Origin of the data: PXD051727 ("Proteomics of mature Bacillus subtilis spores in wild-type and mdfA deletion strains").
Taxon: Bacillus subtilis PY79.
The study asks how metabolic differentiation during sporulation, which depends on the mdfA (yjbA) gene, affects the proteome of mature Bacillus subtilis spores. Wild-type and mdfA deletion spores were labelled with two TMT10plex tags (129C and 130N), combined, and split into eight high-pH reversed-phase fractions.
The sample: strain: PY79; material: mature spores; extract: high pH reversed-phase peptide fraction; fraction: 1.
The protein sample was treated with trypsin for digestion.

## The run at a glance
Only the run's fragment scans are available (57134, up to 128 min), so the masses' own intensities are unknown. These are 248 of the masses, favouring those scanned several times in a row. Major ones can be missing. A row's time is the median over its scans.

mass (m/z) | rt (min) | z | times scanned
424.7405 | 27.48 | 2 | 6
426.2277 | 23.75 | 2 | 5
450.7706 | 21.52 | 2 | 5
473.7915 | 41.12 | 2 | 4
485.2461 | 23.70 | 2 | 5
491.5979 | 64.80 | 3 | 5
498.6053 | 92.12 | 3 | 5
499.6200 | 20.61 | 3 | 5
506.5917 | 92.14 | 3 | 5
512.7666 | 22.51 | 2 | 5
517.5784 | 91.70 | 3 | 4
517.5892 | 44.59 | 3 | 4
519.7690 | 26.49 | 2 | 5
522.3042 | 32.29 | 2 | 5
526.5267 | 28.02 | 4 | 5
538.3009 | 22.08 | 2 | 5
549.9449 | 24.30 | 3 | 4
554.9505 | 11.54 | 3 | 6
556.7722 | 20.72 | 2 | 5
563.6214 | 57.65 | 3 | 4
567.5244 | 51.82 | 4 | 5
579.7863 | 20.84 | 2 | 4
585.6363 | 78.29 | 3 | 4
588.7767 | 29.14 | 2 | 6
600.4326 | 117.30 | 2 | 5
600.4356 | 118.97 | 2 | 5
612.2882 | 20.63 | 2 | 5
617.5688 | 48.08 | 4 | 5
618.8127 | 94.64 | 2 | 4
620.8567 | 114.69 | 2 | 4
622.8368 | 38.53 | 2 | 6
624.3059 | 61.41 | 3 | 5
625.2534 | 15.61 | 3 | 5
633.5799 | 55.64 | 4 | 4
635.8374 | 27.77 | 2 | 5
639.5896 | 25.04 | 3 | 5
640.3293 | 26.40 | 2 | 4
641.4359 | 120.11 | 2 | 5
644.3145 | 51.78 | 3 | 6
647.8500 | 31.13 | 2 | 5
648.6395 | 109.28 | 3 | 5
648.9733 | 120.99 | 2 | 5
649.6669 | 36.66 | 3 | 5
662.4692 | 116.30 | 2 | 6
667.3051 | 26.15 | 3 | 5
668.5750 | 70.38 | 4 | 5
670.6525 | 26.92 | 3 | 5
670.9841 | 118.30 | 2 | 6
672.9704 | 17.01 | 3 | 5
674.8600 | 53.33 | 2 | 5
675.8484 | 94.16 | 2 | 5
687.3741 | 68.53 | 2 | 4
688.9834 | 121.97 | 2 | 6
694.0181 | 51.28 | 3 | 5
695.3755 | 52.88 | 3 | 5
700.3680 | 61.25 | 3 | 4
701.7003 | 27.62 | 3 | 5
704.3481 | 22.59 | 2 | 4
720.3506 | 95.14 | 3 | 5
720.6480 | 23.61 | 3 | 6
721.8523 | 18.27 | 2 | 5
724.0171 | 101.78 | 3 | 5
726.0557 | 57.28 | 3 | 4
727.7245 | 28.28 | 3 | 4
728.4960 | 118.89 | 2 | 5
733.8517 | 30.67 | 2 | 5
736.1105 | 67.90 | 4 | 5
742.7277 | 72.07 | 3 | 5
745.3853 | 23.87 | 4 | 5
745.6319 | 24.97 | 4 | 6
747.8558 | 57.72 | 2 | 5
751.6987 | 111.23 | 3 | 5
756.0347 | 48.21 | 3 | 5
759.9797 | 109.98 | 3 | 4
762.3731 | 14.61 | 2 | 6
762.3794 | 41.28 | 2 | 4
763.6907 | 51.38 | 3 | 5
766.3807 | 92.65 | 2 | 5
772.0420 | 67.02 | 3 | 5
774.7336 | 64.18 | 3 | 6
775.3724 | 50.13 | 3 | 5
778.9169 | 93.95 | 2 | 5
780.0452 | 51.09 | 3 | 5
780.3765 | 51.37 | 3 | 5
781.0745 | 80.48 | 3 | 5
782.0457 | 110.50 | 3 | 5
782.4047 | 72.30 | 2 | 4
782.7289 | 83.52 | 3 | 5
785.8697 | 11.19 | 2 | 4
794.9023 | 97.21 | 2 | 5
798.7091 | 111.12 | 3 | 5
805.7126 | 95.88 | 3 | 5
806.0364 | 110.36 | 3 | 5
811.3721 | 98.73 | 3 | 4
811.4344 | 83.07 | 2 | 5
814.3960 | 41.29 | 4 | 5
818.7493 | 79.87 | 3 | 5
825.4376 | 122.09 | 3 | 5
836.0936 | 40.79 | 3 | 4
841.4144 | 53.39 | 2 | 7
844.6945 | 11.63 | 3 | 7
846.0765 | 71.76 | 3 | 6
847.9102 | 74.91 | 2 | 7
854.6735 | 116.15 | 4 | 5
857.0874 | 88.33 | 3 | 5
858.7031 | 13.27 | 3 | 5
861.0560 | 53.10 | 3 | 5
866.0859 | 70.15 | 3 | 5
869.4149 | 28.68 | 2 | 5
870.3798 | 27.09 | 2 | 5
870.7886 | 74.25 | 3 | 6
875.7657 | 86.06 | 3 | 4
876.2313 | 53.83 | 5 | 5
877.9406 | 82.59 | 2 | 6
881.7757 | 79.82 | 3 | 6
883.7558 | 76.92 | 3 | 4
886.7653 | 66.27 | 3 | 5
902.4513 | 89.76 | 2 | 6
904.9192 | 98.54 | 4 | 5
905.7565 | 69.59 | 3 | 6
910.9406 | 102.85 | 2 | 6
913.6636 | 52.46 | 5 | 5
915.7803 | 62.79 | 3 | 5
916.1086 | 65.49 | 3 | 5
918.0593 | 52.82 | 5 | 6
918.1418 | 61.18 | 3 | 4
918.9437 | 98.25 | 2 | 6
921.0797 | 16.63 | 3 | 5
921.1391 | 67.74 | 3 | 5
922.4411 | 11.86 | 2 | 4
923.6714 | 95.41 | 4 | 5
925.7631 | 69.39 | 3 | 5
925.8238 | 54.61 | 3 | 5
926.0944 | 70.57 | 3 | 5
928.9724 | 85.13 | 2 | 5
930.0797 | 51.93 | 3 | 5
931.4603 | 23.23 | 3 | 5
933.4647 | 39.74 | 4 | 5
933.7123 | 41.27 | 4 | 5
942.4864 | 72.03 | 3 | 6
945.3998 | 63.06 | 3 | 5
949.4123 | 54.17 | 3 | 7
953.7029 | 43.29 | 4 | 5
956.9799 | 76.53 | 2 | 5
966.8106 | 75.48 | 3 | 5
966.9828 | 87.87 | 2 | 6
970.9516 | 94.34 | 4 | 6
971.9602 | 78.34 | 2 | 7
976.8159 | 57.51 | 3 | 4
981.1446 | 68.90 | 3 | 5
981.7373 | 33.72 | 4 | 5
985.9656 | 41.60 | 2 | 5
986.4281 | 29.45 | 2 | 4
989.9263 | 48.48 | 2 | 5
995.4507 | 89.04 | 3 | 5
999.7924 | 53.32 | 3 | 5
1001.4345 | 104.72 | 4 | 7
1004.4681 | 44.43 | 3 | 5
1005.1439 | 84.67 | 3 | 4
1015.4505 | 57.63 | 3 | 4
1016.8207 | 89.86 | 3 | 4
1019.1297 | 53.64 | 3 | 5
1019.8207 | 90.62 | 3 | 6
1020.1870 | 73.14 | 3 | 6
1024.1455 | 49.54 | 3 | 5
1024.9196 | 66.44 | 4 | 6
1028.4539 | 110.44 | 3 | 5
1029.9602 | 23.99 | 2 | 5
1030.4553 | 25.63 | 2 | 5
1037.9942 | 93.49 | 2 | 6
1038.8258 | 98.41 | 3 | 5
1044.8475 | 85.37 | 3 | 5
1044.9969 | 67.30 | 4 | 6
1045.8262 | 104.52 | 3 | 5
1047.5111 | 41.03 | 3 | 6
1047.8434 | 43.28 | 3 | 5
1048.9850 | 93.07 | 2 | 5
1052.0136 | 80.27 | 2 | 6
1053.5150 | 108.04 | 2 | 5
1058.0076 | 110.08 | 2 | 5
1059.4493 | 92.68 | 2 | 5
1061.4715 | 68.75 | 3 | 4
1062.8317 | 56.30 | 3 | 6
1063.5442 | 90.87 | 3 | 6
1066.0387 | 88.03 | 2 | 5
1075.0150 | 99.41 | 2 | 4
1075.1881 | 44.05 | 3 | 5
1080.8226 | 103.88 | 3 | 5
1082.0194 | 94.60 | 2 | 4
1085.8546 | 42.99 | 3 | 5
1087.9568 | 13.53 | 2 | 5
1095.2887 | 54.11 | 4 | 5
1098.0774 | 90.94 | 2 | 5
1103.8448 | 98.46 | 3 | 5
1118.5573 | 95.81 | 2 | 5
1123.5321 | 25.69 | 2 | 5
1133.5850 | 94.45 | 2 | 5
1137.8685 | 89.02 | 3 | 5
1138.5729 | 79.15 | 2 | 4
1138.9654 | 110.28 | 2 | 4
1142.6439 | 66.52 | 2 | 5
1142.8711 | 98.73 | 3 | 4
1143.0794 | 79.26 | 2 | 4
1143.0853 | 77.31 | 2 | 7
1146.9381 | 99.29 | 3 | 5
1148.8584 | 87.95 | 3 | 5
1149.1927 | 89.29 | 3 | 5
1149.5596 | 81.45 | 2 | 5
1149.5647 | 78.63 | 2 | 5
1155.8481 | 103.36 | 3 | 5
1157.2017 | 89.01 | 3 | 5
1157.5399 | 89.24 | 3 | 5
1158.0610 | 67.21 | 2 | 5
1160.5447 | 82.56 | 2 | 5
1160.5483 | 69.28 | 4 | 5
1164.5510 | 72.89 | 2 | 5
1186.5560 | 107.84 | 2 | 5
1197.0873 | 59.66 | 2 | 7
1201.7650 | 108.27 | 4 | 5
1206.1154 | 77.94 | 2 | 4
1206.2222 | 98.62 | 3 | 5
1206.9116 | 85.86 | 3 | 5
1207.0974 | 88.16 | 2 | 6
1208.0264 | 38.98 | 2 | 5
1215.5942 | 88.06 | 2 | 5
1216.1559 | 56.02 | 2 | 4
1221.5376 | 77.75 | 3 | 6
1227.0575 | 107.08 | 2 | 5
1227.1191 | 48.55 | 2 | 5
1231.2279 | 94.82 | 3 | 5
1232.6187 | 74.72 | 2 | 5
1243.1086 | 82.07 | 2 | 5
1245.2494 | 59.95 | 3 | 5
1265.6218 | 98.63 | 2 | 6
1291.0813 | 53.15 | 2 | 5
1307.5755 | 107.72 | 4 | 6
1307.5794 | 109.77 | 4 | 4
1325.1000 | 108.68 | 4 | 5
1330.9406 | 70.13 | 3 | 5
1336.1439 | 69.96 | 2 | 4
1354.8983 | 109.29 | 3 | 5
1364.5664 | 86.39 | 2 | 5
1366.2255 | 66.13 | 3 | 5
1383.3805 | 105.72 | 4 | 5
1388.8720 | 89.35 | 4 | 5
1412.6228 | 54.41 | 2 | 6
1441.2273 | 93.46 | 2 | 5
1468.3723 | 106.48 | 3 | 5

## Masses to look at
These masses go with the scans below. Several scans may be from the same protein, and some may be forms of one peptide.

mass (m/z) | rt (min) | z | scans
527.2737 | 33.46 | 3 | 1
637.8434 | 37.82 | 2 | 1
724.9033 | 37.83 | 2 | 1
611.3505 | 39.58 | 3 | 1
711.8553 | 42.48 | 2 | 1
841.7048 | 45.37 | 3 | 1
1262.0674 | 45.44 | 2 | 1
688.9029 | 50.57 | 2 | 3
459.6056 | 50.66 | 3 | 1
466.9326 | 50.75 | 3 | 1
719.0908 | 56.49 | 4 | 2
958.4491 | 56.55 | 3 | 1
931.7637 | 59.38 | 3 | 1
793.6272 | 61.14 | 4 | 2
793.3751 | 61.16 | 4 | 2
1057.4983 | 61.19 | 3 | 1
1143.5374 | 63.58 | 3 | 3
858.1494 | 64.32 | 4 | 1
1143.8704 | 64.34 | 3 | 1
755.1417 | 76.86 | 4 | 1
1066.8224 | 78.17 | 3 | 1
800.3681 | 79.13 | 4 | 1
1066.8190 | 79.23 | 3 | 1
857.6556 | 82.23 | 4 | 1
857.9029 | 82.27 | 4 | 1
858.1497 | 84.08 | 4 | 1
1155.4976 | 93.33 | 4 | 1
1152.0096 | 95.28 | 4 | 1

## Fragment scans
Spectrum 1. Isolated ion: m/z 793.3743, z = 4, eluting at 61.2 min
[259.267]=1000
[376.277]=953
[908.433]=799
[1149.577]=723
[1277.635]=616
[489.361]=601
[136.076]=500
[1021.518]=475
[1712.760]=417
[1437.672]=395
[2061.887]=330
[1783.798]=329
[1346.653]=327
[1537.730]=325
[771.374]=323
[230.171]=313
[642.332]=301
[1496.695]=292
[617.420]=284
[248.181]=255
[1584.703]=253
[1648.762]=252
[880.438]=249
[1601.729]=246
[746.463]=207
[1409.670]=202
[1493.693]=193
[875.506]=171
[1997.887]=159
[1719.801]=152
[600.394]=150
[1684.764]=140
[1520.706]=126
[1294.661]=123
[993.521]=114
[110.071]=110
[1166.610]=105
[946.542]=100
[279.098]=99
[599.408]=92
Top hit: not identified

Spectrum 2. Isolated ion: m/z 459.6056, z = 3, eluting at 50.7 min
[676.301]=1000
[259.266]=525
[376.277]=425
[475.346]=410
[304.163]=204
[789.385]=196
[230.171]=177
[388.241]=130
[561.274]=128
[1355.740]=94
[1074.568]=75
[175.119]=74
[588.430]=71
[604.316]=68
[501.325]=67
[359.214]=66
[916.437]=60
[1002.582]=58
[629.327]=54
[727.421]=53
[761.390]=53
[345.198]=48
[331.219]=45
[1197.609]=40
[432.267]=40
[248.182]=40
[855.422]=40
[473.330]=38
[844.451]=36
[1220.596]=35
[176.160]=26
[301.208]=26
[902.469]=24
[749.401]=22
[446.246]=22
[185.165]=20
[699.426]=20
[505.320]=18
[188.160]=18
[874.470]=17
Top hit: [TMT6plex]-ESDDLLVK[TMT6plex] [very high, 99%]
Protein: Glucose-6-phosphate 1-dehydrogenase (zwf, P54547)
Fragment matches:
230.17 intact tag
331.22 a1
359.21 b1
376.28 y1
446.25 b2
475.35 y2
561.27 b3
588.43 y3
676.30 b4
761.39 a5
789.39 b5
874.47 a6
902.47 b6

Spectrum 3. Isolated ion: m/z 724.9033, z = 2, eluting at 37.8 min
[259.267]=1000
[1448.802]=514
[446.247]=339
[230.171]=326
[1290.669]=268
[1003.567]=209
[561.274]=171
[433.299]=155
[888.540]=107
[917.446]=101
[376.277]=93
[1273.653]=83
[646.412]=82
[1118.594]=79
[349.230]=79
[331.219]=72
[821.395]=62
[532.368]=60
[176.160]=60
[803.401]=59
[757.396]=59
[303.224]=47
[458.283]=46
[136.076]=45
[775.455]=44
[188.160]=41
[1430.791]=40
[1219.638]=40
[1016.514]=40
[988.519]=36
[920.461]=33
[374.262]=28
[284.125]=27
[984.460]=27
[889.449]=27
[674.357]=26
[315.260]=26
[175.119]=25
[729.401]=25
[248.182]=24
Top hit: [TMT6plex]-TN[Deamidated]DIENVGK[TMT6plex] [very high, 99%]
Protein: Alanine--tRNA ligase (alaS, O34526)
Fragment matches:
230.17 intact tag
303.22 a1
331.22 b1
376.28 y1
433.30 y2
446.25 b2
532.37 y3
561.27 b3
646.41 y4
674.36 b4
775.46 y5
803.40 b5
888.54 y6
889.45 a6
917.45 b6
988.52 a7
1003.57 y7
1016.51 b7
1118.59 y8
1448.80 parent

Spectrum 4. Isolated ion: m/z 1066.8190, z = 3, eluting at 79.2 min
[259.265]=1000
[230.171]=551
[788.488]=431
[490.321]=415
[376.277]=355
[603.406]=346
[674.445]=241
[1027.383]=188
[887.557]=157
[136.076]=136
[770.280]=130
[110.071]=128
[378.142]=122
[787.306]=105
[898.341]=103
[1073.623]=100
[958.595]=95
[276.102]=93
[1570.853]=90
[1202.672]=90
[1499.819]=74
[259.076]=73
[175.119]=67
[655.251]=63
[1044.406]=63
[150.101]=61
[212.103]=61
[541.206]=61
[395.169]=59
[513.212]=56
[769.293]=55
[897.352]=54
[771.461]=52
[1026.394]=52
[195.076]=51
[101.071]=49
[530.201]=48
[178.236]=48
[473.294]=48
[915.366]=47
Top hit: QEHYNDQEYSDAQM[Oxidation]QLEDAVNALNK[TMT6plex] [very high, 99%]
Protein: Uncharacterized protein YtzC (ytzC, O32073)
Fragment matches:
101.07 a1
110.07 imm. H
136.08 imm. Y
230.17 intact tag
276.10 int QM[Oxidation]
376.28 y1
378.14 b3-NH3
395.17 b3
473.29 y2-NH3
490.32 y2
530.20 int HYND
541.21 b4-NH3
603.41 y3
655.25 b5-NH3
674.45 y4
769.29 b6-H2O
770.28 b6-NH3
771.46 y5-NH3
787.31 b6
788.49 y5
887.56 y6
897.35 b7-H2O
898.34 b7-NH3
915.37 b7
958.60 y7
1026.39 b8-H2O
1027.38 b8-NH3
1044.41 b8
1073.62 y8
1202.67 y9

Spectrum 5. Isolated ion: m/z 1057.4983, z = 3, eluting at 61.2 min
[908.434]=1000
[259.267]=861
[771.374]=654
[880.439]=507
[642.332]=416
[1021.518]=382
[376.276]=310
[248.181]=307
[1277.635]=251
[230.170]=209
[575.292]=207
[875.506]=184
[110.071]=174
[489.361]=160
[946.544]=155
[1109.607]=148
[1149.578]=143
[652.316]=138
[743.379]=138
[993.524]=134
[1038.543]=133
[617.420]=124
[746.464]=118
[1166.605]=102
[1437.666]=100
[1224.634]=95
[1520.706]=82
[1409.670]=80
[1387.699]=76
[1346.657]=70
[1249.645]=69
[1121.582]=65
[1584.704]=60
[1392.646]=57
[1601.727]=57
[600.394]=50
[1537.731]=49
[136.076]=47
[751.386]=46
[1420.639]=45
Top hit: unidentified

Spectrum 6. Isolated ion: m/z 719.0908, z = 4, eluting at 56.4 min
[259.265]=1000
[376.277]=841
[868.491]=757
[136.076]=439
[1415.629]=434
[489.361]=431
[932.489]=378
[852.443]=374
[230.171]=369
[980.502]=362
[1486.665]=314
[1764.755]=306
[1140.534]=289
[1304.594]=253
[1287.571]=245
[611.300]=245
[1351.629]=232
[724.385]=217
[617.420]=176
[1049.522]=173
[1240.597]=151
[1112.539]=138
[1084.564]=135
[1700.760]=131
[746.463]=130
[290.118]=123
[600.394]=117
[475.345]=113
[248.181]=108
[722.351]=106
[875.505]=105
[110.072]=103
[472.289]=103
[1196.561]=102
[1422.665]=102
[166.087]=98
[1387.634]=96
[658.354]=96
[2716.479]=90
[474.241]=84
Top hit: [TMT6plex]-DEHLQQC[Carbamidomethyl]M[Oxidation]QAYDYAEEQLK[TMT6plex] [very high, 99%]
Protein: Uncharacterized protein YtzC (ytzC, O32073)
Fragment matches:
110.07 imm. H
136.08 imm. Y
230.17 intact tag
376.28 y1
474.24 b2
489.36 y2
600.39 y3-NH3
611.30 b3
617.42 y3
724.39 b4
746.46 y4
852.44 b5
875.51 y5
980.50 b6
1112.54 a7
1140.53 b7
1287.57 b8
1351.63 b9-CH4SO
1387.63 a9
1415.63 b9
1422.67 b10-CH4SO
1486.67 b10
1700.76 b12-CH4SO
1764.76 b12

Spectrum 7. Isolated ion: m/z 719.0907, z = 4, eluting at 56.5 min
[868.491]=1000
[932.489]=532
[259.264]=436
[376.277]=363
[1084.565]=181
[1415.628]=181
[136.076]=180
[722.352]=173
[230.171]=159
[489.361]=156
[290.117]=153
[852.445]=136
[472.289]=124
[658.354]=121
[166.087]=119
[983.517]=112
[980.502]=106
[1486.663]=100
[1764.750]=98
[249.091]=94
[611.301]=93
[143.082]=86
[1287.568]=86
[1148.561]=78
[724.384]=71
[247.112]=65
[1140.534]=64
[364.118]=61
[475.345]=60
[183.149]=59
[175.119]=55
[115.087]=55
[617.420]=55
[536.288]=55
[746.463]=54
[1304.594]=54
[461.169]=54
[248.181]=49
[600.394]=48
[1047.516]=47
Same precursor as scan 6 and at about the same time. Recurring here: scan 6's b8, b9, b10, b12, y1, y2, y3 and y4.
Top hit: [TMT6plex]-DEHLQQC[Carbamidomethyl]M[Oxidation]QAYDYAEEQLK[TMT6plex] [very high, 99%]
Protein: Uncharacterized protein YtzC (ytzC, O32073)
Fragment matches:
136.08 imm. Y
230.17 intact tag
376.28 y1
489.36 y2
600.39 y3-NH3
611.30 b3
617.42 y3
724.38 b4
746.46 y4
852.45 b5
980.50 b6
1140.53 b7
1287.57 b8
1415.63 b9
1486.66 b10
1764.75 b12

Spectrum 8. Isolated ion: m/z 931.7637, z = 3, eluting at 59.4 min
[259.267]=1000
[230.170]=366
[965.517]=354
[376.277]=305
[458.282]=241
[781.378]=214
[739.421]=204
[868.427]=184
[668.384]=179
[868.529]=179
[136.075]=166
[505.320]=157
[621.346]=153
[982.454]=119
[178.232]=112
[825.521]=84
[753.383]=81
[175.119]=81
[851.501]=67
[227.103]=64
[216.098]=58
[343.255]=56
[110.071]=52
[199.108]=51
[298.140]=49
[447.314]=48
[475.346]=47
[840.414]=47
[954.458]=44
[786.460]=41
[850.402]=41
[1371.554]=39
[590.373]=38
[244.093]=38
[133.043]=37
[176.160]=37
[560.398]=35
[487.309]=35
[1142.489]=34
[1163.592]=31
Top hit: [TMT6plex]-LDYC[Carbamidomethyl]SNC[Carbamidomethyl]NDELNTPEAYEK[TMT6plex] [very high, 99%]
Protein: Glucose-6-phosphate 1-dehydrogenase (zwf, P54547)
Fragment matches:
133.04 imm. C(cam)
136.08 imm. Y
199.11 int TP
216.10 int NT
227.10 int PE
230.17 intact tag
298.14 int PEA
343.26 b1
376.28 y1
458.28 b2
487.31 y2-H2O
505.32 y2
621.35 b3
668.38 y3
739.42 y4
753.38 a4
781.38 b4
850.40 b5-H2O
954.46 a6
965.52 y6
982.45 b6
1142.49 b7
1163.59 y8-NH3
1371.55 b9

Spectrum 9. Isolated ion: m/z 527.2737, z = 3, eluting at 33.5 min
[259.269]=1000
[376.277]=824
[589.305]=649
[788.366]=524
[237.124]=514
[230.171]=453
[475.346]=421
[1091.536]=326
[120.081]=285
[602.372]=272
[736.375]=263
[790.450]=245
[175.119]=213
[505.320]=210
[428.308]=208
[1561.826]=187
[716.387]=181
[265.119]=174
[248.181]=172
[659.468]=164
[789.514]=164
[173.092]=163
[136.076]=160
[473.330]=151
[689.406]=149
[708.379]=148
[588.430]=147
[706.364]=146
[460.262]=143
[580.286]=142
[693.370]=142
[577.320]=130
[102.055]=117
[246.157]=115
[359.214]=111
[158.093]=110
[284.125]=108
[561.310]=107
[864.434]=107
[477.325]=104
Top hit: [TMT6plex]-RAFADGEDLEAR as its M+1 isotope [moderate, 65%] or none of these [very low, 35%]
Protein: Choline dehydrogenase (gbsB, P71017), if the peptide is right
Fragment matches:
102.06 imm. E
120.08 imm. F
158.09 y1-NH3
175.12 y1
230.17 intact tag
246.16 y2
790.45 b5
1091.54 b8

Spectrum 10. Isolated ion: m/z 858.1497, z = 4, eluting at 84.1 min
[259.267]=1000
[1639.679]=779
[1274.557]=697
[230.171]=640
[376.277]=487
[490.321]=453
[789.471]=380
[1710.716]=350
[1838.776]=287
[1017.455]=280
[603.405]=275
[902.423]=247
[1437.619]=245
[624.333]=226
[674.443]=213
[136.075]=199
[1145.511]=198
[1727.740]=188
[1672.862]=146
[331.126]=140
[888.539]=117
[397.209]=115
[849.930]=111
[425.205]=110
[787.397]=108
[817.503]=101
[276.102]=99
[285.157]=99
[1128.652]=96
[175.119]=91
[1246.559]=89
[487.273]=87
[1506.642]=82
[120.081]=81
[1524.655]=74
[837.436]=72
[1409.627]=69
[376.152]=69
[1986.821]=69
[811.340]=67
Compared with scan 4, this peptide measures about 231.13 Da heavier. Recurring here: scan 4's y1, y2, y3 and y4.
Top hit: [TMT6plex]-QEHYN[Deamidated]DQEYSDAQM[Oxidation]QLEDAVN[Deamidated]ALNK[TMT6plex] [very high, 98%]
Protein: Uncharacterized protein YtzC (ytzC, O32073)
Fragment matches:
136.08 imm. Y
230.17 intact tag
276.10 int QM[Oxidation]
376.28 y1
487.27 b2
490.32 y2
603.41 y3
624.33 b3
674.44 y4
787.40 b4
789.47 y5
811.34 b11-H2O^2
888.54 y6
902.42 b5
1017.46 b6
1145.51 b7
1246.56 a8
1274.56 b8
1409.63 a9
1437.62 b9
1506.64 b10-H2O
1524.66 b10
1639.68 b11
1710.72 b12
1838.78 b13

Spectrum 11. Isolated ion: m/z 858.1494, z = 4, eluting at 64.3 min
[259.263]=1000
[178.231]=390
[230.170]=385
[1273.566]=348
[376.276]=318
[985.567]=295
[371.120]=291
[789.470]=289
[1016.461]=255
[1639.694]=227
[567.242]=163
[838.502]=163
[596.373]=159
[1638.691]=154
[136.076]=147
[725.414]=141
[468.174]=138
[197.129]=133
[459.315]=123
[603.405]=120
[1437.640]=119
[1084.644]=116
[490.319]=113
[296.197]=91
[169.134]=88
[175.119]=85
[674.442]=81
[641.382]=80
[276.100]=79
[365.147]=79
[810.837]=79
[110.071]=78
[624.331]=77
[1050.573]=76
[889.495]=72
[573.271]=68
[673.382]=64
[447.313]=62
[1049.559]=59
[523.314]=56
Top hit: [TMT6plex]-QEHYNDQEYSDAQM[Oxidation]Q[Deamidated]LEDAVN[Deamidated]ALNK[TMT6plex] [very low, 25%] or [TMT6plex]-QEHYNDQEYSDAQM[Oxidation]QLEDAVN[Deamidated]ALNK[TMT6plex] as its M+1 isotope [very low, 25%] or [TMT6plex]-QEHYNDQEYSDAQ[Deamidated]M[Oxidation]QLEDAVN[Deamidated]ALNK[TMT6plex] [very low, 20%] or none of these [very low, 30%]
Protein: Uncharacterized protein YtzC (ytzC, O32073), if the peptide is right
Fragment matches under the best match:
110.07 imm. H
136.08 imm. Y
230.17 intact tag
376.28 y1
490.32 y2
603.41 y3
624.33 b3
674.44 y4
789.47 y5
810.84 b11-H2O^2
1016.46 b6
1273.57 b8
1638.69 b11
1639.69 b11 isotope

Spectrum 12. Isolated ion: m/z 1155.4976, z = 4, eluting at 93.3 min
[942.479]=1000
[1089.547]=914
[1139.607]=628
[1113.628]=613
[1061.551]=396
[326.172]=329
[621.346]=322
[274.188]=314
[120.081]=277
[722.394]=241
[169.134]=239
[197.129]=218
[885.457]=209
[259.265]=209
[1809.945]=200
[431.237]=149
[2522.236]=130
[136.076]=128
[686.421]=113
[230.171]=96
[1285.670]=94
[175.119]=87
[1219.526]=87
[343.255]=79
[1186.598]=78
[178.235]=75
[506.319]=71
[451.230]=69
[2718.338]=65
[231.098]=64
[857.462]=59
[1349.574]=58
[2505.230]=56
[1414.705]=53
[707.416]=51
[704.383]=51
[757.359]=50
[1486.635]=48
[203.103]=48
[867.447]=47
Top hit: [TMT6plex]-LYDTYGFPVELTEEYAEDENM[Oxidation]TVDHEGFEEEM[Oxidation]NQQR [high, 90%]
Protein: Alanine--tRNA ligase (alaS, O34526)
Fragment matches:
120.08 imm. F
136.08 imm. Y
169.13 int PV-CO
175.12 y1
197.13 int PV
203.10 int TE-CO
230.17 intact tag
231.10 int TE
326.17 int PVE
343.26 b1
431.24 y3
506.32 b2
621.35 b3
704.38 b4-H2O
722.39 b4
757.36 y6-CH4SO
857.46 a5
867.45 b5-H2O
885.46 b5
942.48 b6
1061.55 a7
1089.55 b7
1186.60 b8
1285.67 b9
1414.71 b10

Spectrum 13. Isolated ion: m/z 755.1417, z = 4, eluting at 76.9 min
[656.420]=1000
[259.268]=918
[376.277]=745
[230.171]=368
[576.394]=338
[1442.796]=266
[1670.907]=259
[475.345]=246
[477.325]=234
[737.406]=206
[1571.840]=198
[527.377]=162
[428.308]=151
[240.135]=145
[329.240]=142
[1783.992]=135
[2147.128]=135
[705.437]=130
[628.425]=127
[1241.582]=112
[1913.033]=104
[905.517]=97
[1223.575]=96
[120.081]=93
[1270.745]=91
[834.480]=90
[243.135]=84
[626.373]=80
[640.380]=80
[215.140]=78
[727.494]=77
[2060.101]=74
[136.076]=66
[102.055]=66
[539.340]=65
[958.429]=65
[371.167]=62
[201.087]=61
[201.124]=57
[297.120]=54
Top hit: unidentified

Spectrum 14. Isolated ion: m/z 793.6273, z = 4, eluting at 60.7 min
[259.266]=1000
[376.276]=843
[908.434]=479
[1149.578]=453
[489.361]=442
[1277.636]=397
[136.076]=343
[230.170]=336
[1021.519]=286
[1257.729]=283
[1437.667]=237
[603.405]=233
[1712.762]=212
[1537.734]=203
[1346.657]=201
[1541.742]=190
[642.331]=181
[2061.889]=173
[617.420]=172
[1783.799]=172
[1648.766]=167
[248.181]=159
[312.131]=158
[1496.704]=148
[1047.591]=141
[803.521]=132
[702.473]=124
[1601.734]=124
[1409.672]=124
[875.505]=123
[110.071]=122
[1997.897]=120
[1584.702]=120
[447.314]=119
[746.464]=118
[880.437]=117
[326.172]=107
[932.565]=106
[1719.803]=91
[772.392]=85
Compared with scan 6, this peptide measures about 298.15 Da heavier. Shared peaks include scan 6's y1, y2, y3, y4 and y5.
Top hit: [TMT6plex]-QSVDEHLQQC[Carbamidomethyl]MQAYDYAEEQLK[TMT6plex] [low, 60%] or none of these [low, 40%]
Protein: Uncharacterized protein YtzC (ytzC, O32073), if the peptide is right
Fragment matches:
110.07 imm. H
136.08 imm. Y
230.17 intact tag
376.28 y1
489.36 y2
617.42 y3
642.33 b4-NH3
746.46 y4
875.51 y5
908.43 b6-NH3
1021.52 b7-NH3
1149.58 b8-NH3
1277.64 b9-NH3
1437.67 b10-NH3

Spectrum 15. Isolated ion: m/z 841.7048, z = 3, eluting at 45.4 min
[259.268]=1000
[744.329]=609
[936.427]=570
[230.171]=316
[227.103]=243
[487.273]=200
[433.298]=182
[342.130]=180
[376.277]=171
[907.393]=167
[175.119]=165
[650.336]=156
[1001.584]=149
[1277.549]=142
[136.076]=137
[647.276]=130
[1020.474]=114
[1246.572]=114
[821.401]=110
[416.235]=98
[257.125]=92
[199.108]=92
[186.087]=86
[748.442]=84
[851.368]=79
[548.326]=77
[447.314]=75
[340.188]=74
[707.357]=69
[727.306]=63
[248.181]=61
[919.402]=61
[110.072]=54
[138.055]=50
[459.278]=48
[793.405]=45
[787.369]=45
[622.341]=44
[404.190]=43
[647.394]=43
Top hit: [TMT6plex]-GEAYGNDPEDPELYPGGENDR [very high, 99%]
Protein: Alanine--tRNA ligase (alaS, O34526)
Fragment matches:
136.08 imm. Y
175.12 y1
199.11 int PE-CO
227.10 int PE
230.17 intact tag
340.19 int PEL
342.13 int DPE
404.19 y3
416.24 b2
459.28 a3
487.27 b3
622.34 a4
647.28 y6
650.34 b4
707.36 b5
727.31 y7-NH3
744.33 y7
793.41 a6
821.40 b6
907.39 y8
919.40 b7-NH3
936.43 b7
1020.47 y9
1246.57 y11
1277.55 b10

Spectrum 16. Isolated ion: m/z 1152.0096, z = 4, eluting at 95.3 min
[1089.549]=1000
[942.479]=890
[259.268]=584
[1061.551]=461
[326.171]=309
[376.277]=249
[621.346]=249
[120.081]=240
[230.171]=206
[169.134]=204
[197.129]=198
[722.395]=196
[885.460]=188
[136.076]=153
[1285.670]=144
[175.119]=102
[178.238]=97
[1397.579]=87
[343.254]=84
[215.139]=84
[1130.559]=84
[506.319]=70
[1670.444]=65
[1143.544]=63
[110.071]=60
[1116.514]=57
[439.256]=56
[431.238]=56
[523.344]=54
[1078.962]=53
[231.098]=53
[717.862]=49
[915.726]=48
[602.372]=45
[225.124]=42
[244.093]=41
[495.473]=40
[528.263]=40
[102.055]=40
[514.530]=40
Top hit: [TMT6plex]-LYDTYGFPVELTEEYAEDENM[Oxidation]TVDHEGFEEEMNQQR as its M+2 isotope [low, 40%] or [TMT6plex]-LYDTYGFPVELTEEYAEDENMTVDHEGFEEEM[Oxidation]NQQR as its M+2 isotope [very low, 30%] or [TMT6plex]-LYDTYGFPVELTEEYAEDENM[Oxidation]TVDHEGFEEEMN[Deamidated]QQR as its M+1 isotope [very low, 10%] or none of these [very low, 20%]
Protein: Alanine--tRNA ligase (alaS, O34526)
Fragment matches under the best match:
102.06 imm. E
110.07 imm. H
120.08 imm. F
136.08 imm. Y
169.13 int PV-CO
175.12 y1
197.13 int PV
215.14 int LT
230.17 intact tag
231.10 int TE
244.09 int EN
326.17 int PVE
343.25 b1
431.24 y3
439.26 int PVEL
506.32 b2
621.35 b3
722.40 b4
885.46 b5
942.48 b6
1061.55 a7
1089.55 b7
1285.67 b9

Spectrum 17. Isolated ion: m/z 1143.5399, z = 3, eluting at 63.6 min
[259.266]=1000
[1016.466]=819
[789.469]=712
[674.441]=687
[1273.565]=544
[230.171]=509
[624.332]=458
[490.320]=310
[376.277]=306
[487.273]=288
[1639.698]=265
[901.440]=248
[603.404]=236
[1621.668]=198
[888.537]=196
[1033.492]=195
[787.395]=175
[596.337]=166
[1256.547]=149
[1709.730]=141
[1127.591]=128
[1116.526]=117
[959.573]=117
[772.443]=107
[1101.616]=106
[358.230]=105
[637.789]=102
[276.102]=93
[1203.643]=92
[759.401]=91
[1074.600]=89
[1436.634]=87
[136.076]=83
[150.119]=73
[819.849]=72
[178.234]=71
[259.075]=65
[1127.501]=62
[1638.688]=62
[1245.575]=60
Relative to scan 10, the neutral mass is about 0.97 Da lighter. Recurring here: scan 10's b3, b4, y1, y2, y3, y4, y5 and y6. Shifted by that mass: that scan's b5 to 901.44, b6 to 1016.47, b8 to 1273.57, b9 to 1436.63, b11 to 1638.69.
Top hit: [TMT6plex]-QEHYNDQEYSDAQM[Oxidation]QLEDAVN[Deamidated]ALNK[TMT6plex] [very high, 99%]
Protein: Uncharacterized protein YtzC (ytzC, O32073)
Fragment matches:
136.08 imm. Y
230.17 intact tag
276.10 int QM[Oxidation]
358.23 b1
376.28 y1
487.27 b2
490.32 y2
596.34 a3
603.40 y3
624.33 b3
674.44 y4
759.40 a4
772.44 y5-NH3
787.40 b4
789.47 y5
819.85 b11^2
888.54 y6
901.44 b5
959.57 y7
1016.47 b6
1074.60 y8
1127.50 b7-NH3
1203.64 y9
1245.58 a8
1256.55 b8-NH3
1273.57 b8
1436.63 b9
1621.67 b11-NH3
1638.69 b11
1709.73 b12

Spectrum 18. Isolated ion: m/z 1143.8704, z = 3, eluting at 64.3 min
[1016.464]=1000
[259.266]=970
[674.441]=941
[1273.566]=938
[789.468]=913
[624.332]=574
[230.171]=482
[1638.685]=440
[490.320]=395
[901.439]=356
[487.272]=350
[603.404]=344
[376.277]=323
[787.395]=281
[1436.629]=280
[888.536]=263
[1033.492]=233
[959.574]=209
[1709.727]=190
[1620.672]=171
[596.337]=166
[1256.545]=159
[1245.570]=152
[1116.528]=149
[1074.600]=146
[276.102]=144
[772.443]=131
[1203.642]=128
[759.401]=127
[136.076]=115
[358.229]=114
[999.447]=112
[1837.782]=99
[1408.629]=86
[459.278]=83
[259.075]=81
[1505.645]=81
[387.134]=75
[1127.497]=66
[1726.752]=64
Top hit: [TMT6plex]-QEHYNDQEYSDAQM[Oxidation]QLEDAVN[Deamidated]ALNK[TMT6plex] as its M+1 isotope [high, 90%]
Protein: Uncharacterized protein YtzC (ytzC, O32073)
Fragment matches:
136.08 imm. Y
230.17 intact tag
276.10 int QM[Oxidation]
358.23 b1
376.28 y1
459.28 a2
487.27 b2
490.32 y2
596.34 a3
603.40 y3
624.33 b3
674.44 y4
759.40 a4
772.44 y5-NH3
787.40 b4
789.47 y5
888.54 y6
901.44 b5
959.57 y7
999.45 b6-NH3
1016.46 b6
1074.60 y8
1127.50 b7-NH3
1203.64 y9
1245.57 a8
1256.55 b8-NH3
1273.57 b8
1408.63 a9
1436.63 b9
1505.65 b10-H2O
1620.67 b11-H2O
1638.69 b11
1709.73 b12
1837.78 b13

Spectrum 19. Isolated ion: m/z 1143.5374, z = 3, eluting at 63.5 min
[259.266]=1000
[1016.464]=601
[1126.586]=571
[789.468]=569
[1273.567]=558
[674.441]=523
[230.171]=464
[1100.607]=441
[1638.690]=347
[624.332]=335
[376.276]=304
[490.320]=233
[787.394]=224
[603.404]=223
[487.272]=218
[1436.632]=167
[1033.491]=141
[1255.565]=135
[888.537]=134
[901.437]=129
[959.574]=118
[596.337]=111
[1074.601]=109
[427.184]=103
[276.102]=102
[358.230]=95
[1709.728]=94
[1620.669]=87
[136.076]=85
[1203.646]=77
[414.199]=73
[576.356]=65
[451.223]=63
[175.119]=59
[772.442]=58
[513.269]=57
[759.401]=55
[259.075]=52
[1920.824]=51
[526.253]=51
The same precursor as scan 17 and at about the same time. Recurring here: scan 17's y2, y3, y4, y5, y6, y7, y8 and y9.
Top hit: [TMT6plex]-QEHYNDQEYSDAQM[Oxidation]QLEDAVN[Deamidated]ALNK[TMT6plex] [very high, 99%]
Protein: Uncharacterized protein YtzC (ytzC, O32073)
Fragment matches:
136.08 imm. Y
230.17 intact tag
276.10 int QM[Oxidation]
358.23 b1
376.28 y1
414.20 int N[Deamidated]ALN
451.22 b5^2
487.27 b2
490.32 y2
596.34 a3
603.40 y3
624.33 b3
674.44 y4
759.40 a4
772.44 y5-NH3
787.39 b4
789.47 y5
888.54 y6
901.44 b5
959.57 y7
1016.46 b6
1074.60 y8
1203.65 y9
1255.57 b8-H2O
1273.57 b8
1436.63 b9
1620.67 b11-H2O
1638.69 b11
1709.73 b12
1920.82 b14-CH4SO

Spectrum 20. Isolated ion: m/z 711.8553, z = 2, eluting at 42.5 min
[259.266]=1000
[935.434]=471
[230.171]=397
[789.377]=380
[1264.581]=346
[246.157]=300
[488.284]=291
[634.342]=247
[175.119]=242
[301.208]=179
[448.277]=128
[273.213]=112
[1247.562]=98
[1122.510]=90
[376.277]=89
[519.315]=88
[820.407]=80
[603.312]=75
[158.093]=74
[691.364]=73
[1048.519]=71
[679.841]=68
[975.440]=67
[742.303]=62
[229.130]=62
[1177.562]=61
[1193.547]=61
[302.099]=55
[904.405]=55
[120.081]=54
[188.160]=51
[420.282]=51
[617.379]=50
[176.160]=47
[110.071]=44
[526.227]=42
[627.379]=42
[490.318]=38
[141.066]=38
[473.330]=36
Top hit: [TMT6plex]-AFADGEDLEAR [very high, 99%]
Protein: Choline dehydrogenase (gbsB, P71017)
Fragment matches:
120.08 imm. F
158.09 y1-NH3
175.12 y1
229.13 y2-NH3
230.17 intact tag
246.16 y2
273.21 a1
301.21 b1
302.10 int DGE
420.28 a2
448.28 b2
488.28 y4
519.32 b3
603.31 y5
634.34 b4
691.36 b5
789.38 y7
820.41 b6
904.41 y8
935.43 b7
975.44 y9
1048.52 b8
1122.51 y10
1177.56 b9

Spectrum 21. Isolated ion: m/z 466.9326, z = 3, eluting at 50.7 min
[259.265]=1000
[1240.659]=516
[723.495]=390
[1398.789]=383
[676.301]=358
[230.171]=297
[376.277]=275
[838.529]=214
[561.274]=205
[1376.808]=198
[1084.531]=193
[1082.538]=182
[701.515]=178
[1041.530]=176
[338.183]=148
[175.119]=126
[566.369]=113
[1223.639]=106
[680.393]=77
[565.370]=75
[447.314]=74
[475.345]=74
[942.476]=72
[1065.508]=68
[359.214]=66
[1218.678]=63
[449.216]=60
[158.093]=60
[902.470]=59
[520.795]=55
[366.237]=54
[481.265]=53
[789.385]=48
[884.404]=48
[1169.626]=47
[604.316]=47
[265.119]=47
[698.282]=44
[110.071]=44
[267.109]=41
Relative to scan 2, this peptide measures about 21.98 Da heavier. The peaks in common include that scan's b1, b3, y1 and y2. Moved by the same mass: that scan's b4 to 698.28.
Top hit: [TMT6plex]-ESDDLLVK[TMT6plex] plus a sodium ion in place of a proton (+21.982 Da), site not determined [high, 90%]
Protein: Glucose-6-phosphate 1-dehydrogenase (zwf, P54547)
Fragment matches:
230.17 intact tag
359.21 b1
376.28 y1
475.35 y2
520.80 y7^2
561.27 b3
698.28 b4
701.52 y4
838.53 y5
1398.79 parent

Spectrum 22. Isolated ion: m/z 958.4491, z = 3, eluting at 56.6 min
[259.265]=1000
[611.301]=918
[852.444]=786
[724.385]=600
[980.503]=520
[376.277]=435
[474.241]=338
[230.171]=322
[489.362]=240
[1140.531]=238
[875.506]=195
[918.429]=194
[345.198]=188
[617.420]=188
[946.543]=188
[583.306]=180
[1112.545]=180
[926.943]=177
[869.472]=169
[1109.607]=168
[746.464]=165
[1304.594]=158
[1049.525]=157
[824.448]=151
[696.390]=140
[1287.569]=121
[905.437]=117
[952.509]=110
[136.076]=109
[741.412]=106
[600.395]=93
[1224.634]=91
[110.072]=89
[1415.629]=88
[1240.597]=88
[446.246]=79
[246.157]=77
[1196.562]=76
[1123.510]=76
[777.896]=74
The same neutral mass as scan 7, at another charge and at about the same time. The peaks in common include scan 7's b6, b7, b8, b9, y1, y2, y3 and y4.
Top hit: [TMT6plex]-DEHLQQC[Carbamidomethyl]M[Oxidation]QAYDYAEEQLK[TMT6plex] [very high, 99%]
Protein: Uncharacterized protein YtzC (ytzC, O32073)
Fragment matches:
110.07 imm. H
136.08 imm. Y
230.17 intact tag
345.20 b1
376.28 y1
446.25 a2
474.24 b2
489.36 y2
583.31 a3
600.40 y3-NH3
611.30 b3
617.42 y3
696.39 a4
724.39 b4
746.46 y4
824.45 a5
852.44 b5
875.51 y5
946.54 y6
952.51 a6
980.50 b6
1109.61 y7
1112.55 a7
1123.51 b7-NH3
1140.53 b7
1224.63 y8
1287.57 b8
1415.63 b9

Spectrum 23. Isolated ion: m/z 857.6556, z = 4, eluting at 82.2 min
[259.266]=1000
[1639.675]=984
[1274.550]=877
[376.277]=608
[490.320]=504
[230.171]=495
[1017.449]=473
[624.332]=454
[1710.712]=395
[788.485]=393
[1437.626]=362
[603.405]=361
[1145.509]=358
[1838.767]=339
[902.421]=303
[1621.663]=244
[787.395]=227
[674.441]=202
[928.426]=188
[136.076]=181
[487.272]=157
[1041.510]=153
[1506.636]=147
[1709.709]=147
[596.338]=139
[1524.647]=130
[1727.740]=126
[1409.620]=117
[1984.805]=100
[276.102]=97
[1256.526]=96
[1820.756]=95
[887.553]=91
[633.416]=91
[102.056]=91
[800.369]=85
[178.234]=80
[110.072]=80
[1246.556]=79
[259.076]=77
Against scan 4, this peptide measures about 229.16 Da heavier. The peaks in common include that scan's y1, y2, y3, y4, y5 and y6. Shifted by that mass: scan 4's b3 to 624.33.
Top hit: [TMT6plex]-QEHYNDQEYSDAQM[Oxidation]QLEDAVNALNK[TMT6plex] [high, 90%]
Protein: Uncharacterized protein YtzC (ytzC, O32073)
Fragment matches:
102.06 imm. E
110.07 imm. H
136.08 imm. Y
230.17 intact tag
376.28 y1
487.27 b2
490.32 y2
596.34 a3
603.41 y3
624.33 b3
674.44 y4
787.40 b4
788.49 y5
887.55 y6
1506.64 b10-NH3
1621.66 b11-NH3
1820.76 b13-NH3

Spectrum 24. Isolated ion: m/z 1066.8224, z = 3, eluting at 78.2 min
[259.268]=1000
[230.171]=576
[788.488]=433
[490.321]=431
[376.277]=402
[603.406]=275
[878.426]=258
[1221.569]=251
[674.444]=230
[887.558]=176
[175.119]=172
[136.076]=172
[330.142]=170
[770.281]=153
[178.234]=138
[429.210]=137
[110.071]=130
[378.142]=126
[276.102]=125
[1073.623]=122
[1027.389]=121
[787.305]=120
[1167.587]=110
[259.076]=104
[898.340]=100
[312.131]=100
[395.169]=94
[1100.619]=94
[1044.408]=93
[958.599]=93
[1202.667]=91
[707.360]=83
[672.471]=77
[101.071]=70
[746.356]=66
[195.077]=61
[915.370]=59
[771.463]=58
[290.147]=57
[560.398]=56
The same precursor as scan 4. The peaks in common include scan 4's y2, y3, y4, y5, y6, y7, y8 and y9.
Top hit: QEHYNDQEYSDAQM[Oxidation]QLEDAVNALNK[TMT6plex] [very high, 99%]
Protein: Uncharacterized protein YtzC (ytzC, O32073)
Fragment matches:
101.07 a1
110.07 imm. H
136.08 imm. Y
230.17 intact tag
276.10 int QM[Oxidation]
376.28 y1
378.14 b3-NH3
395.17 b3
490.32 y2
603.41 y3
674.44 y4
770.28 b6-NH3
771.46 y5-NH3
787.31 b6
788.49 y5
887.56 y6
898.34 b7-NH3
915.37 b7
958.60 y7
1027.39 b8-NH3
1044.41 b8
1073.62 y8
1202.67 y9

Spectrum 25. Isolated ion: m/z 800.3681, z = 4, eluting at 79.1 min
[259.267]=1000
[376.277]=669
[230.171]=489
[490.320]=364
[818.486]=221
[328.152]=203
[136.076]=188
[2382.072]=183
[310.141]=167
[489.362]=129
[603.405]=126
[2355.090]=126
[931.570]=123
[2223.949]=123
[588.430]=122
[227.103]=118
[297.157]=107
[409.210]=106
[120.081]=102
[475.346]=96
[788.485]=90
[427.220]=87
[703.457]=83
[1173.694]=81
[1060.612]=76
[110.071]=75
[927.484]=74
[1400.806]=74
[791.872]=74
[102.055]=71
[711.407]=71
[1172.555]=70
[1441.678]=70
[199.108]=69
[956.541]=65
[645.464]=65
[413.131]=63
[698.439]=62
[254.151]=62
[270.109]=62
Same neutral mass as scan 24, in a different charge state. Shared peaks include that scan's y1, y2, y3 and y5.
Top hit: QEHYNDQEYSDAQM[Oxidation]QLEDAVNALNK[TMT6plex] [low, 60%] or none of these [low, 40%]
Protein: Uncharacterized protein YtzC (ytzC, O32073), if the peptide is right
Fragment matches:
102.06 imm. E
110.07 imm. H
136.08 imm. Y
230.17 intact tag
376.28 y1
490.32 y2
603.41 y3
788.49 y5

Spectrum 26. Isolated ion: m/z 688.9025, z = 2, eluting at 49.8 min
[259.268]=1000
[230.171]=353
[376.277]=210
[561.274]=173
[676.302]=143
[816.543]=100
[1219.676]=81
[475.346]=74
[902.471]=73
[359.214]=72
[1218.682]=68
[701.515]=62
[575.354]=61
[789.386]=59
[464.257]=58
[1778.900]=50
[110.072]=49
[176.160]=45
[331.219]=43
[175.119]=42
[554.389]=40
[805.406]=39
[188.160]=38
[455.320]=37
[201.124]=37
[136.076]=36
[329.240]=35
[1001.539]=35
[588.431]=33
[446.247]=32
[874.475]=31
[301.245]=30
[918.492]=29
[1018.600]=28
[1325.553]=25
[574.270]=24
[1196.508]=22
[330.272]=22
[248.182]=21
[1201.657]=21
The same neutral mass as scan 2, at another charge. Recurring here: that scan's b2, b3, b4, b5, b6, y1, y2 and y3.
Top hit: [TMT6plex]-ESDDLLVK[TMT6plex] [very high, 99%]
Protein: Glucose-6-phosphate 1-dehydrogenase (zwf, P54547)
Fragment matches:
230.17 intact tag
331.22 a1
359.21 b1
376.28 y1
446.25 b2
475.35 y2
561.27 b3
588.43 y3
676.30 b4
701.52 y4
789.39 b5
816.54 y5
874.48 a6
902.47 b6
1001.54 b7
1018.60 y7

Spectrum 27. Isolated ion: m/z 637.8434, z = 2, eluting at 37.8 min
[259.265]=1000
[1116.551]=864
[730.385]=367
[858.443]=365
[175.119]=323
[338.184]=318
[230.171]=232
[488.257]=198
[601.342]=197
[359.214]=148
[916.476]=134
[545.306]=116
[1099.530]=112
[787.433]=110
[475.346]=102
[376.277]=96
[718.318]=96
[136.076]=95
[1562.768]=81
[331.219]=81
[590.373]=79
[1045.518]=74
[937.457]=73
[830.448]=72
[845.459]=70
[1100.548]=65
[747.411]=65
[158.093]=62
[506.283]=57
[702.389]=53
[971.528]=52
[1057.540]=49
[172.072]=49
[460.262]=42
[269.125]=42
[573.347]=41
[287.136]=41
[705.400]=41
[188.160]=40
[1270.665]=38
Top hit: [TMT6plex]-EELEQIER [very high, 99%]
Protein: Alanine--tRNA ligase (alaS, O34526)
Fragment matches:
158.09 y1-NH3
175.12 y1
230.17 intact tag
287.14 y2-NH3
331.22 a1
359.21 b1
460.26 a2
488.26 b2
545.31 y4
573.35 a3
601.34 b3
702.39 a4
730.39 b4
787.43 y6
830.45 a5
858.44 b5
916.48 y7
971.53 b6

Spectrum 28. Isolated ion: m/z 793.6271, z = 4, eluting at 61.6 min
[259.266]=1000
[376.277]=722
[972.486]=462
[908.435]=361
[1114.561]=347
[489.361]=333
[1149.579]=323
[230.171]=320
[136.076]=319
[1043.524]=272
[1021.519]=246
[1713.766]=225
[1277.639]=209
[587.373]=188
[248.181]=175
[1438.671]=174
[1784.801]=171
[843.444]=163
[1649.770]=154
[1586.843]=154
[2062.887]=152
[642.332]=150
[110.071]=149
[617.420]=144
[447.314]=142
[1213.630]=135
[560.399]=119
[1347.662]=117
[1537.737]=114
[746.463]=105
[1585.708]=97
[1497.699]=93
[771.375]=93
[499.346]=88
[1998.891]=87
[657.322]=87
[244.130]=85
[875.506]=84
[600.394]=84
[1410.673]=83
Against scan 6, this peptide measures about 298.15 Da heavier. Recurring here: scan 6's y1, y2, y3, y4 and y5.
Top hit: [TMT6plex]-QSVDEHLQQC[Carbamidomethyl]MQAYDYAEEQLK[TMT6plex] [high, 90%]
Protein: Uncharacterized protein YtzC (ytzC, O32073)
Fragment matches:
110.07 imm. H
136.08 imm. Y
230.17 intact tag
376.28 y1
489.36 y2
600.39 y3-NH3
617.42 y3
642.33 b4-NH3
746.46 y4
771.38 b5-NH3
875.51 y5
908.44 b6-NH3
1021.52 b7-NH3
1149.58 b8-NH3
1277.64 b9-NH3

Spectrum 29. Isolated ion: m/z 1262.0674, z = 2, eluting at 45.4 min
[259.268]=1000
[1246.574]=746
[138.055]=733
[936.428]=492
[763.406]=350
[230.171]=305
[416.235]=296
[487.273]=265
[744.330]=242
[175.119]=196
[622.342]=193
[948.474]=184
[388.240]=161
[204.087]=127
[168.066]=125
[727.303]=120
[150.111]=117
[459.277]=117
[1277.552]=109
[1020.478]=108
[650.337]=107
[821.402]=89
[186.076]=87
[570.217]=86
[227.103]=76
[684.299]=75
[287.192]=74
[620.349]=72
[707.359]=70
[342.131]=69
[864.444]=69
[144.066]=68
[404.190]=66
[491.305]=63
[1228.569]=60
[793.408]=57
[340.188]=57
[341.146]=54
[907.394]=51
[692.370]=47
The same neutral mass as scan 15, in a different charge state and at about the same time. Shared peaks include scan 15's b7, b10, y1, y3, y7, y8, y9 and y11.
Top hit: [TMT6plex]-GEAYGNDPEDPELYPGGENDR [high, 90%]
Protein: Alanine--tRNA ligase (alaS, O34526)
Fragment matches:
175.12 y1
227.10 int PE
230.17 intact tag
287.19 b1
340.19 int PEL
341.15 int PGGE
342.13 int DPE
388.24 a2
404.19 y3
416.24 b2
459.28 a3
487.27 b3
570.22 int PGGEND
622.34 a4
650.34 b4
707.36 b5
727.30 y7-NH3
744.33 y7
793.41 a6
821.40 b6
907.39 y8
936.43 b7
1020.48 y9
1228.57 y11-H2O
1246.57 y11
1277.55 b10

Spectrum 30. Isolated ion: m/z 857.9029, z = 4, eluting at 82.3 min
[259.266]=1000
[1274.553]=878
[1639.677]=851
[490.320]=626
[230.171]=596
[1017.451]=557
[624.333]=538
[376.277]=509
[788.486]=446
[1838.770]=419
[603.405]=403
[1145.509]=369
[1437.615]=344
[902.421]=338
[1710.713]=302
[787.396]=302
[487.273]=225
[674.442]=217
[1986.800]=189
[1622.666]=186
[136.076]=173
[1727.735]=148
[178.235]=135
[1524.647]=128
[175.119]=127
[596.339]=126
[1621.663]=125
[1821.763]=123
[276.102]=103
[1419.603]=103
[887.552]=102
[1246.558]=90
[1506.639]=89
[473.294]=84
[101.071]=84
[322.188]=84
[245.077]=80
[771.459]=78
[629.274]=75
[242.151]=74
Same neutral mass as scan 19, in a different charge state, but 19 min later. A modification may sit on another residue here, which would move the fragments between the two sites. Recurring here: scan 19's b2, b3, b4, y1, y2, y3 and y4.
Top hit: [TMT6plex]-QEHYN[Deamidated]DQEYSDAQM[Oxidation]QLEDAVNALNK[TMT6plex] [very high, 98%]
Protein: Uncharacterized protein YtzC (ytzC, O32073)
Fragment matches:
101.07 imm. Q
136.08 imm. Y
230.17 intact tag
242.15 int QL
245.08 int ED
276.10 int QM[Oxidation]
376.28 y1
473.29 y2-NH3
487.27 b2
490.32 y2
596.34 a3
603.41 y3
624.33 b3
674.44 y4
771.46 y5-NH3
787.40 b4
788.49 y5
887.55 y6
902.42 b5
1017.45 b6
1145.51 b7
1246.56 a8
1274.55 b8
1419.60 b9-H2O
1437.62 b9
1506.64 b10-H2O
1524.65 b10
1621.66 b11-H2O
1622.67 b11-H2O isotope
1639.68 b11
1710.71 b12
1838.77 b13

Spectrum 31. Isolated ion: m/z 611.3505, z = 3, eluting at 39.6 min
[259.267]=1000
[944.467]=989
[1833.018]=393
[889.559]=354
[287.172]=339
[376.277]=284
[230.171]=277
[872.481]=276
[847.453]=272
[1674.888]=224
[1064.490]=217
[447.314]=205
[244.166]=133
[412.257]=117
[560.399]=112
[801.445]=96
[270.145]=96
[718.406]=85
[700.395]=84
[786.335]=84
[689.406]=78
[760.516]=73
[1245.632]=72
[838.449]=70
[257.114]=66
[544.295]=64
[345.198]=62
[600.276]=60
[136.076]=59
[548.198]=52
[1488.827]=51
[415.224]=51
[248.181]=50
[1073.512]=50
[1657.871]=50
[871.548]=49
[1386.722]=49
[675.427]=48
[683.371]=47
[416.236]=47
Top hit: [TMT6plex]-DAQRENESLLAK[TMT6plex] [high, 90%]
Protein: Alanine--tRNA ligase (alaS, O34526)
Fragment matches:
230.17 intact tag
345.20 b1
376.28 y1
415.22 b5^2
416.24 b2
447.31 y2
544.30 b3
560.40 y3
683.37 b4-NH3
700.40 b4
760.52 y5
871.55 y6-H2O
889.56 y6

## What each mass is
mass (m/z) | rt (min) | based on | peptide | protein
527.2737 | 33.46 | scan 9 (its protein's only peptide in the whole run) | [TMT6plex]-RAFADGEDLEAR as its M+1 isotope (uncertain) | gbsB, if the peptide is right (rests on one peptide)
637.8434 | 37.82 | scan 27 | [TMT6plex]-EELEQIER | alaS
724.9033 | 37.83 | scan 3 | [TMT6plex]-TN[Deamidated]DIENVGK[TMT6plex] | alaS
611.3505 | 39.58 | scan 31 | [TMT6plex]-DAQRENESLLAK[TMT6plex] | alaS
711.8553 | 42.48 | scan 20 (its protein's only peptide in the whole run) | [TMT6plex]-AFADGEDLEAR | gbsB (rests on one peptide)
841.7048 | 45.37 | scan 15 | [TMT6plex]-GEAYGNDPEDPELYPGGENDR | alaS
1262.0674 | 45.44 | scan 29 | [TMT6plex]-GEAYGNDPEDPELYPGGENDR | alaS
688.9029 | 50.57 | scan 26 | [TMT6plex]-ESDDLLVK[TMT6plex] | zwf
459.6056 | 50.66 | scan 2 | [TMT6plex]-ESDDLLVK[TMT6plex] | zwf
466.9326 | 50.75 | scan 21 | [TMT6plex]-ESDDLLVK[TMT6plex] + a sodium ion in place of a proton (+21.982 Da) (site open) | zwf
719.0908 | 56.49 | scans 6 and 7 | [TMT6plex]-DEHLQQC[Carbamidomethyl]M[Oxidation]QAYDYAEEQLK[TMT6plex] | ytzC
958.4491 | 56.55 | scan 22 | [TMT6plex]-DEHLQQC[Carbamidomethyl]M[Oxidation]QAYDYAEEQLK[TMT6plex] | ytzC
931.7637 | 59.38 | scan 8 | [TMT6plex]-LDYC[Carbamidomethyl]SNC[Carbamidomethyl]NDELNTPEAYEK[TMT6plex] | zwf
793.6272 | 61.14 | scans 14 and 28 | [TMT6plex]-QSVDEHLQQC[Carbamidomethyl]MQAYDYAEEQLK[TMT6plex] | ytzC
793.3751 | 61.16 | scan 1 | unassigned | -
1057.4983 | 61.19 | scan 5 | unassigned | -
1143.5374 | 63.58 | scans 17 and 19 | [TMT6plex]-QEHYNDQEYSDAQM[Oxidation]QLEDAVN[Deamidated]ALNK[TMT6plex] | ytzC
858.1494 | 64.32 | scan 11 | [TMT6plex]-QEHYNDQEYSDAQM[Oxidation]Q[Deamidated]LEDAVN[Deamidated]ALNK[TMT6plex] (only a guess) | ytzC, if the peptide is right
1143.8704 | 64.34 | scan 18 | [TMT6plex]-QEHYNDQEYSDAQM[Oxidation]QLEDAVN[Deamidated]ALNK[TMT6plex] as its M+1 isotope | ytzC
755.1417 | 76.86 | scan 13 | unassigned | -
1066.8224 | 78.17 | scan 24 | QEHYNDQEYSDAQM[Oxidation]QLEDAVNALNK[TMT6plex] | ytzC
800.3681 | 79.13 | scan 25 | QEHYNDQEYSDAQM[Oxidation]QLEDAVNALNK[TMT6plex] (uncertain) | ytzC, if the peptide is right
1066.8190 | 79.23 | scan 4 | QEHYNDQEYSDAQM[Oxidation]QLEDAVNALNK[TMT6plex] | ytzC
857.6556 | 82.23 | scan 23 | [TMT6plex]-QEHYNDQEYSDAQM[Oxidation]QLEDAVNALNK[TMT6plex] | ytzC
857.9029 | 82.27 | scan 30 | [TMT6plex]-QEHYN[Deamidated]DQEYSDAQM[Oxidation]QLEDAVNALNK[TMT6plex] | ytzC
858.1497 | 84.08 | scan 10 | [TMT6plex]-QEHYN[Deamidated]DQEYSDAQM[Oxidation]QLEDAVN[Deamidated]ALNK[TMT6plex] | ytzC
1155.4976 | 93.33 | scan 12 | [TMT6plex]-LYDTYGFPVELTEEYAEDENM[Oxidation]TVDHEGFEEEM[Oxidation]NQQR | alaS
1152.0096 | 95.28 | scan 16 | [TMT6plex]-LYDTYGFPVELTEEYAEDENM[Oxidation]TVDHEGFEEEMNQQR as its M+2 isotope (modification uncertain) | alaS

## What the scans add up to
- Scans 2, 8, 21 and 26: 2 peptides of Glucose-6-phosphate 1-dehydrogenase (zwf, P54547). These scans cover residues 404-422 and 474-481 of its 489 residues.
- Scans 3, 12, 15, 16, 27, 29 and 31: 5 peptides of Alanine--tRNA ligase (alaS, O34526). These scans cover residues 72-80, 177-197, 395-430, 609-616 and 743-754 of its 878 residues.
- Scans 4, 6, 7, 10, 17, 18, 19, 22, 23, 24, 28 and 30: 3 peptides of Uncharacterized protein YtzC (ytzC, O32073). These scans cover residues 5-26 and 31-55 of its 90 residues. Scans 11, 14 and 25 may belong here too.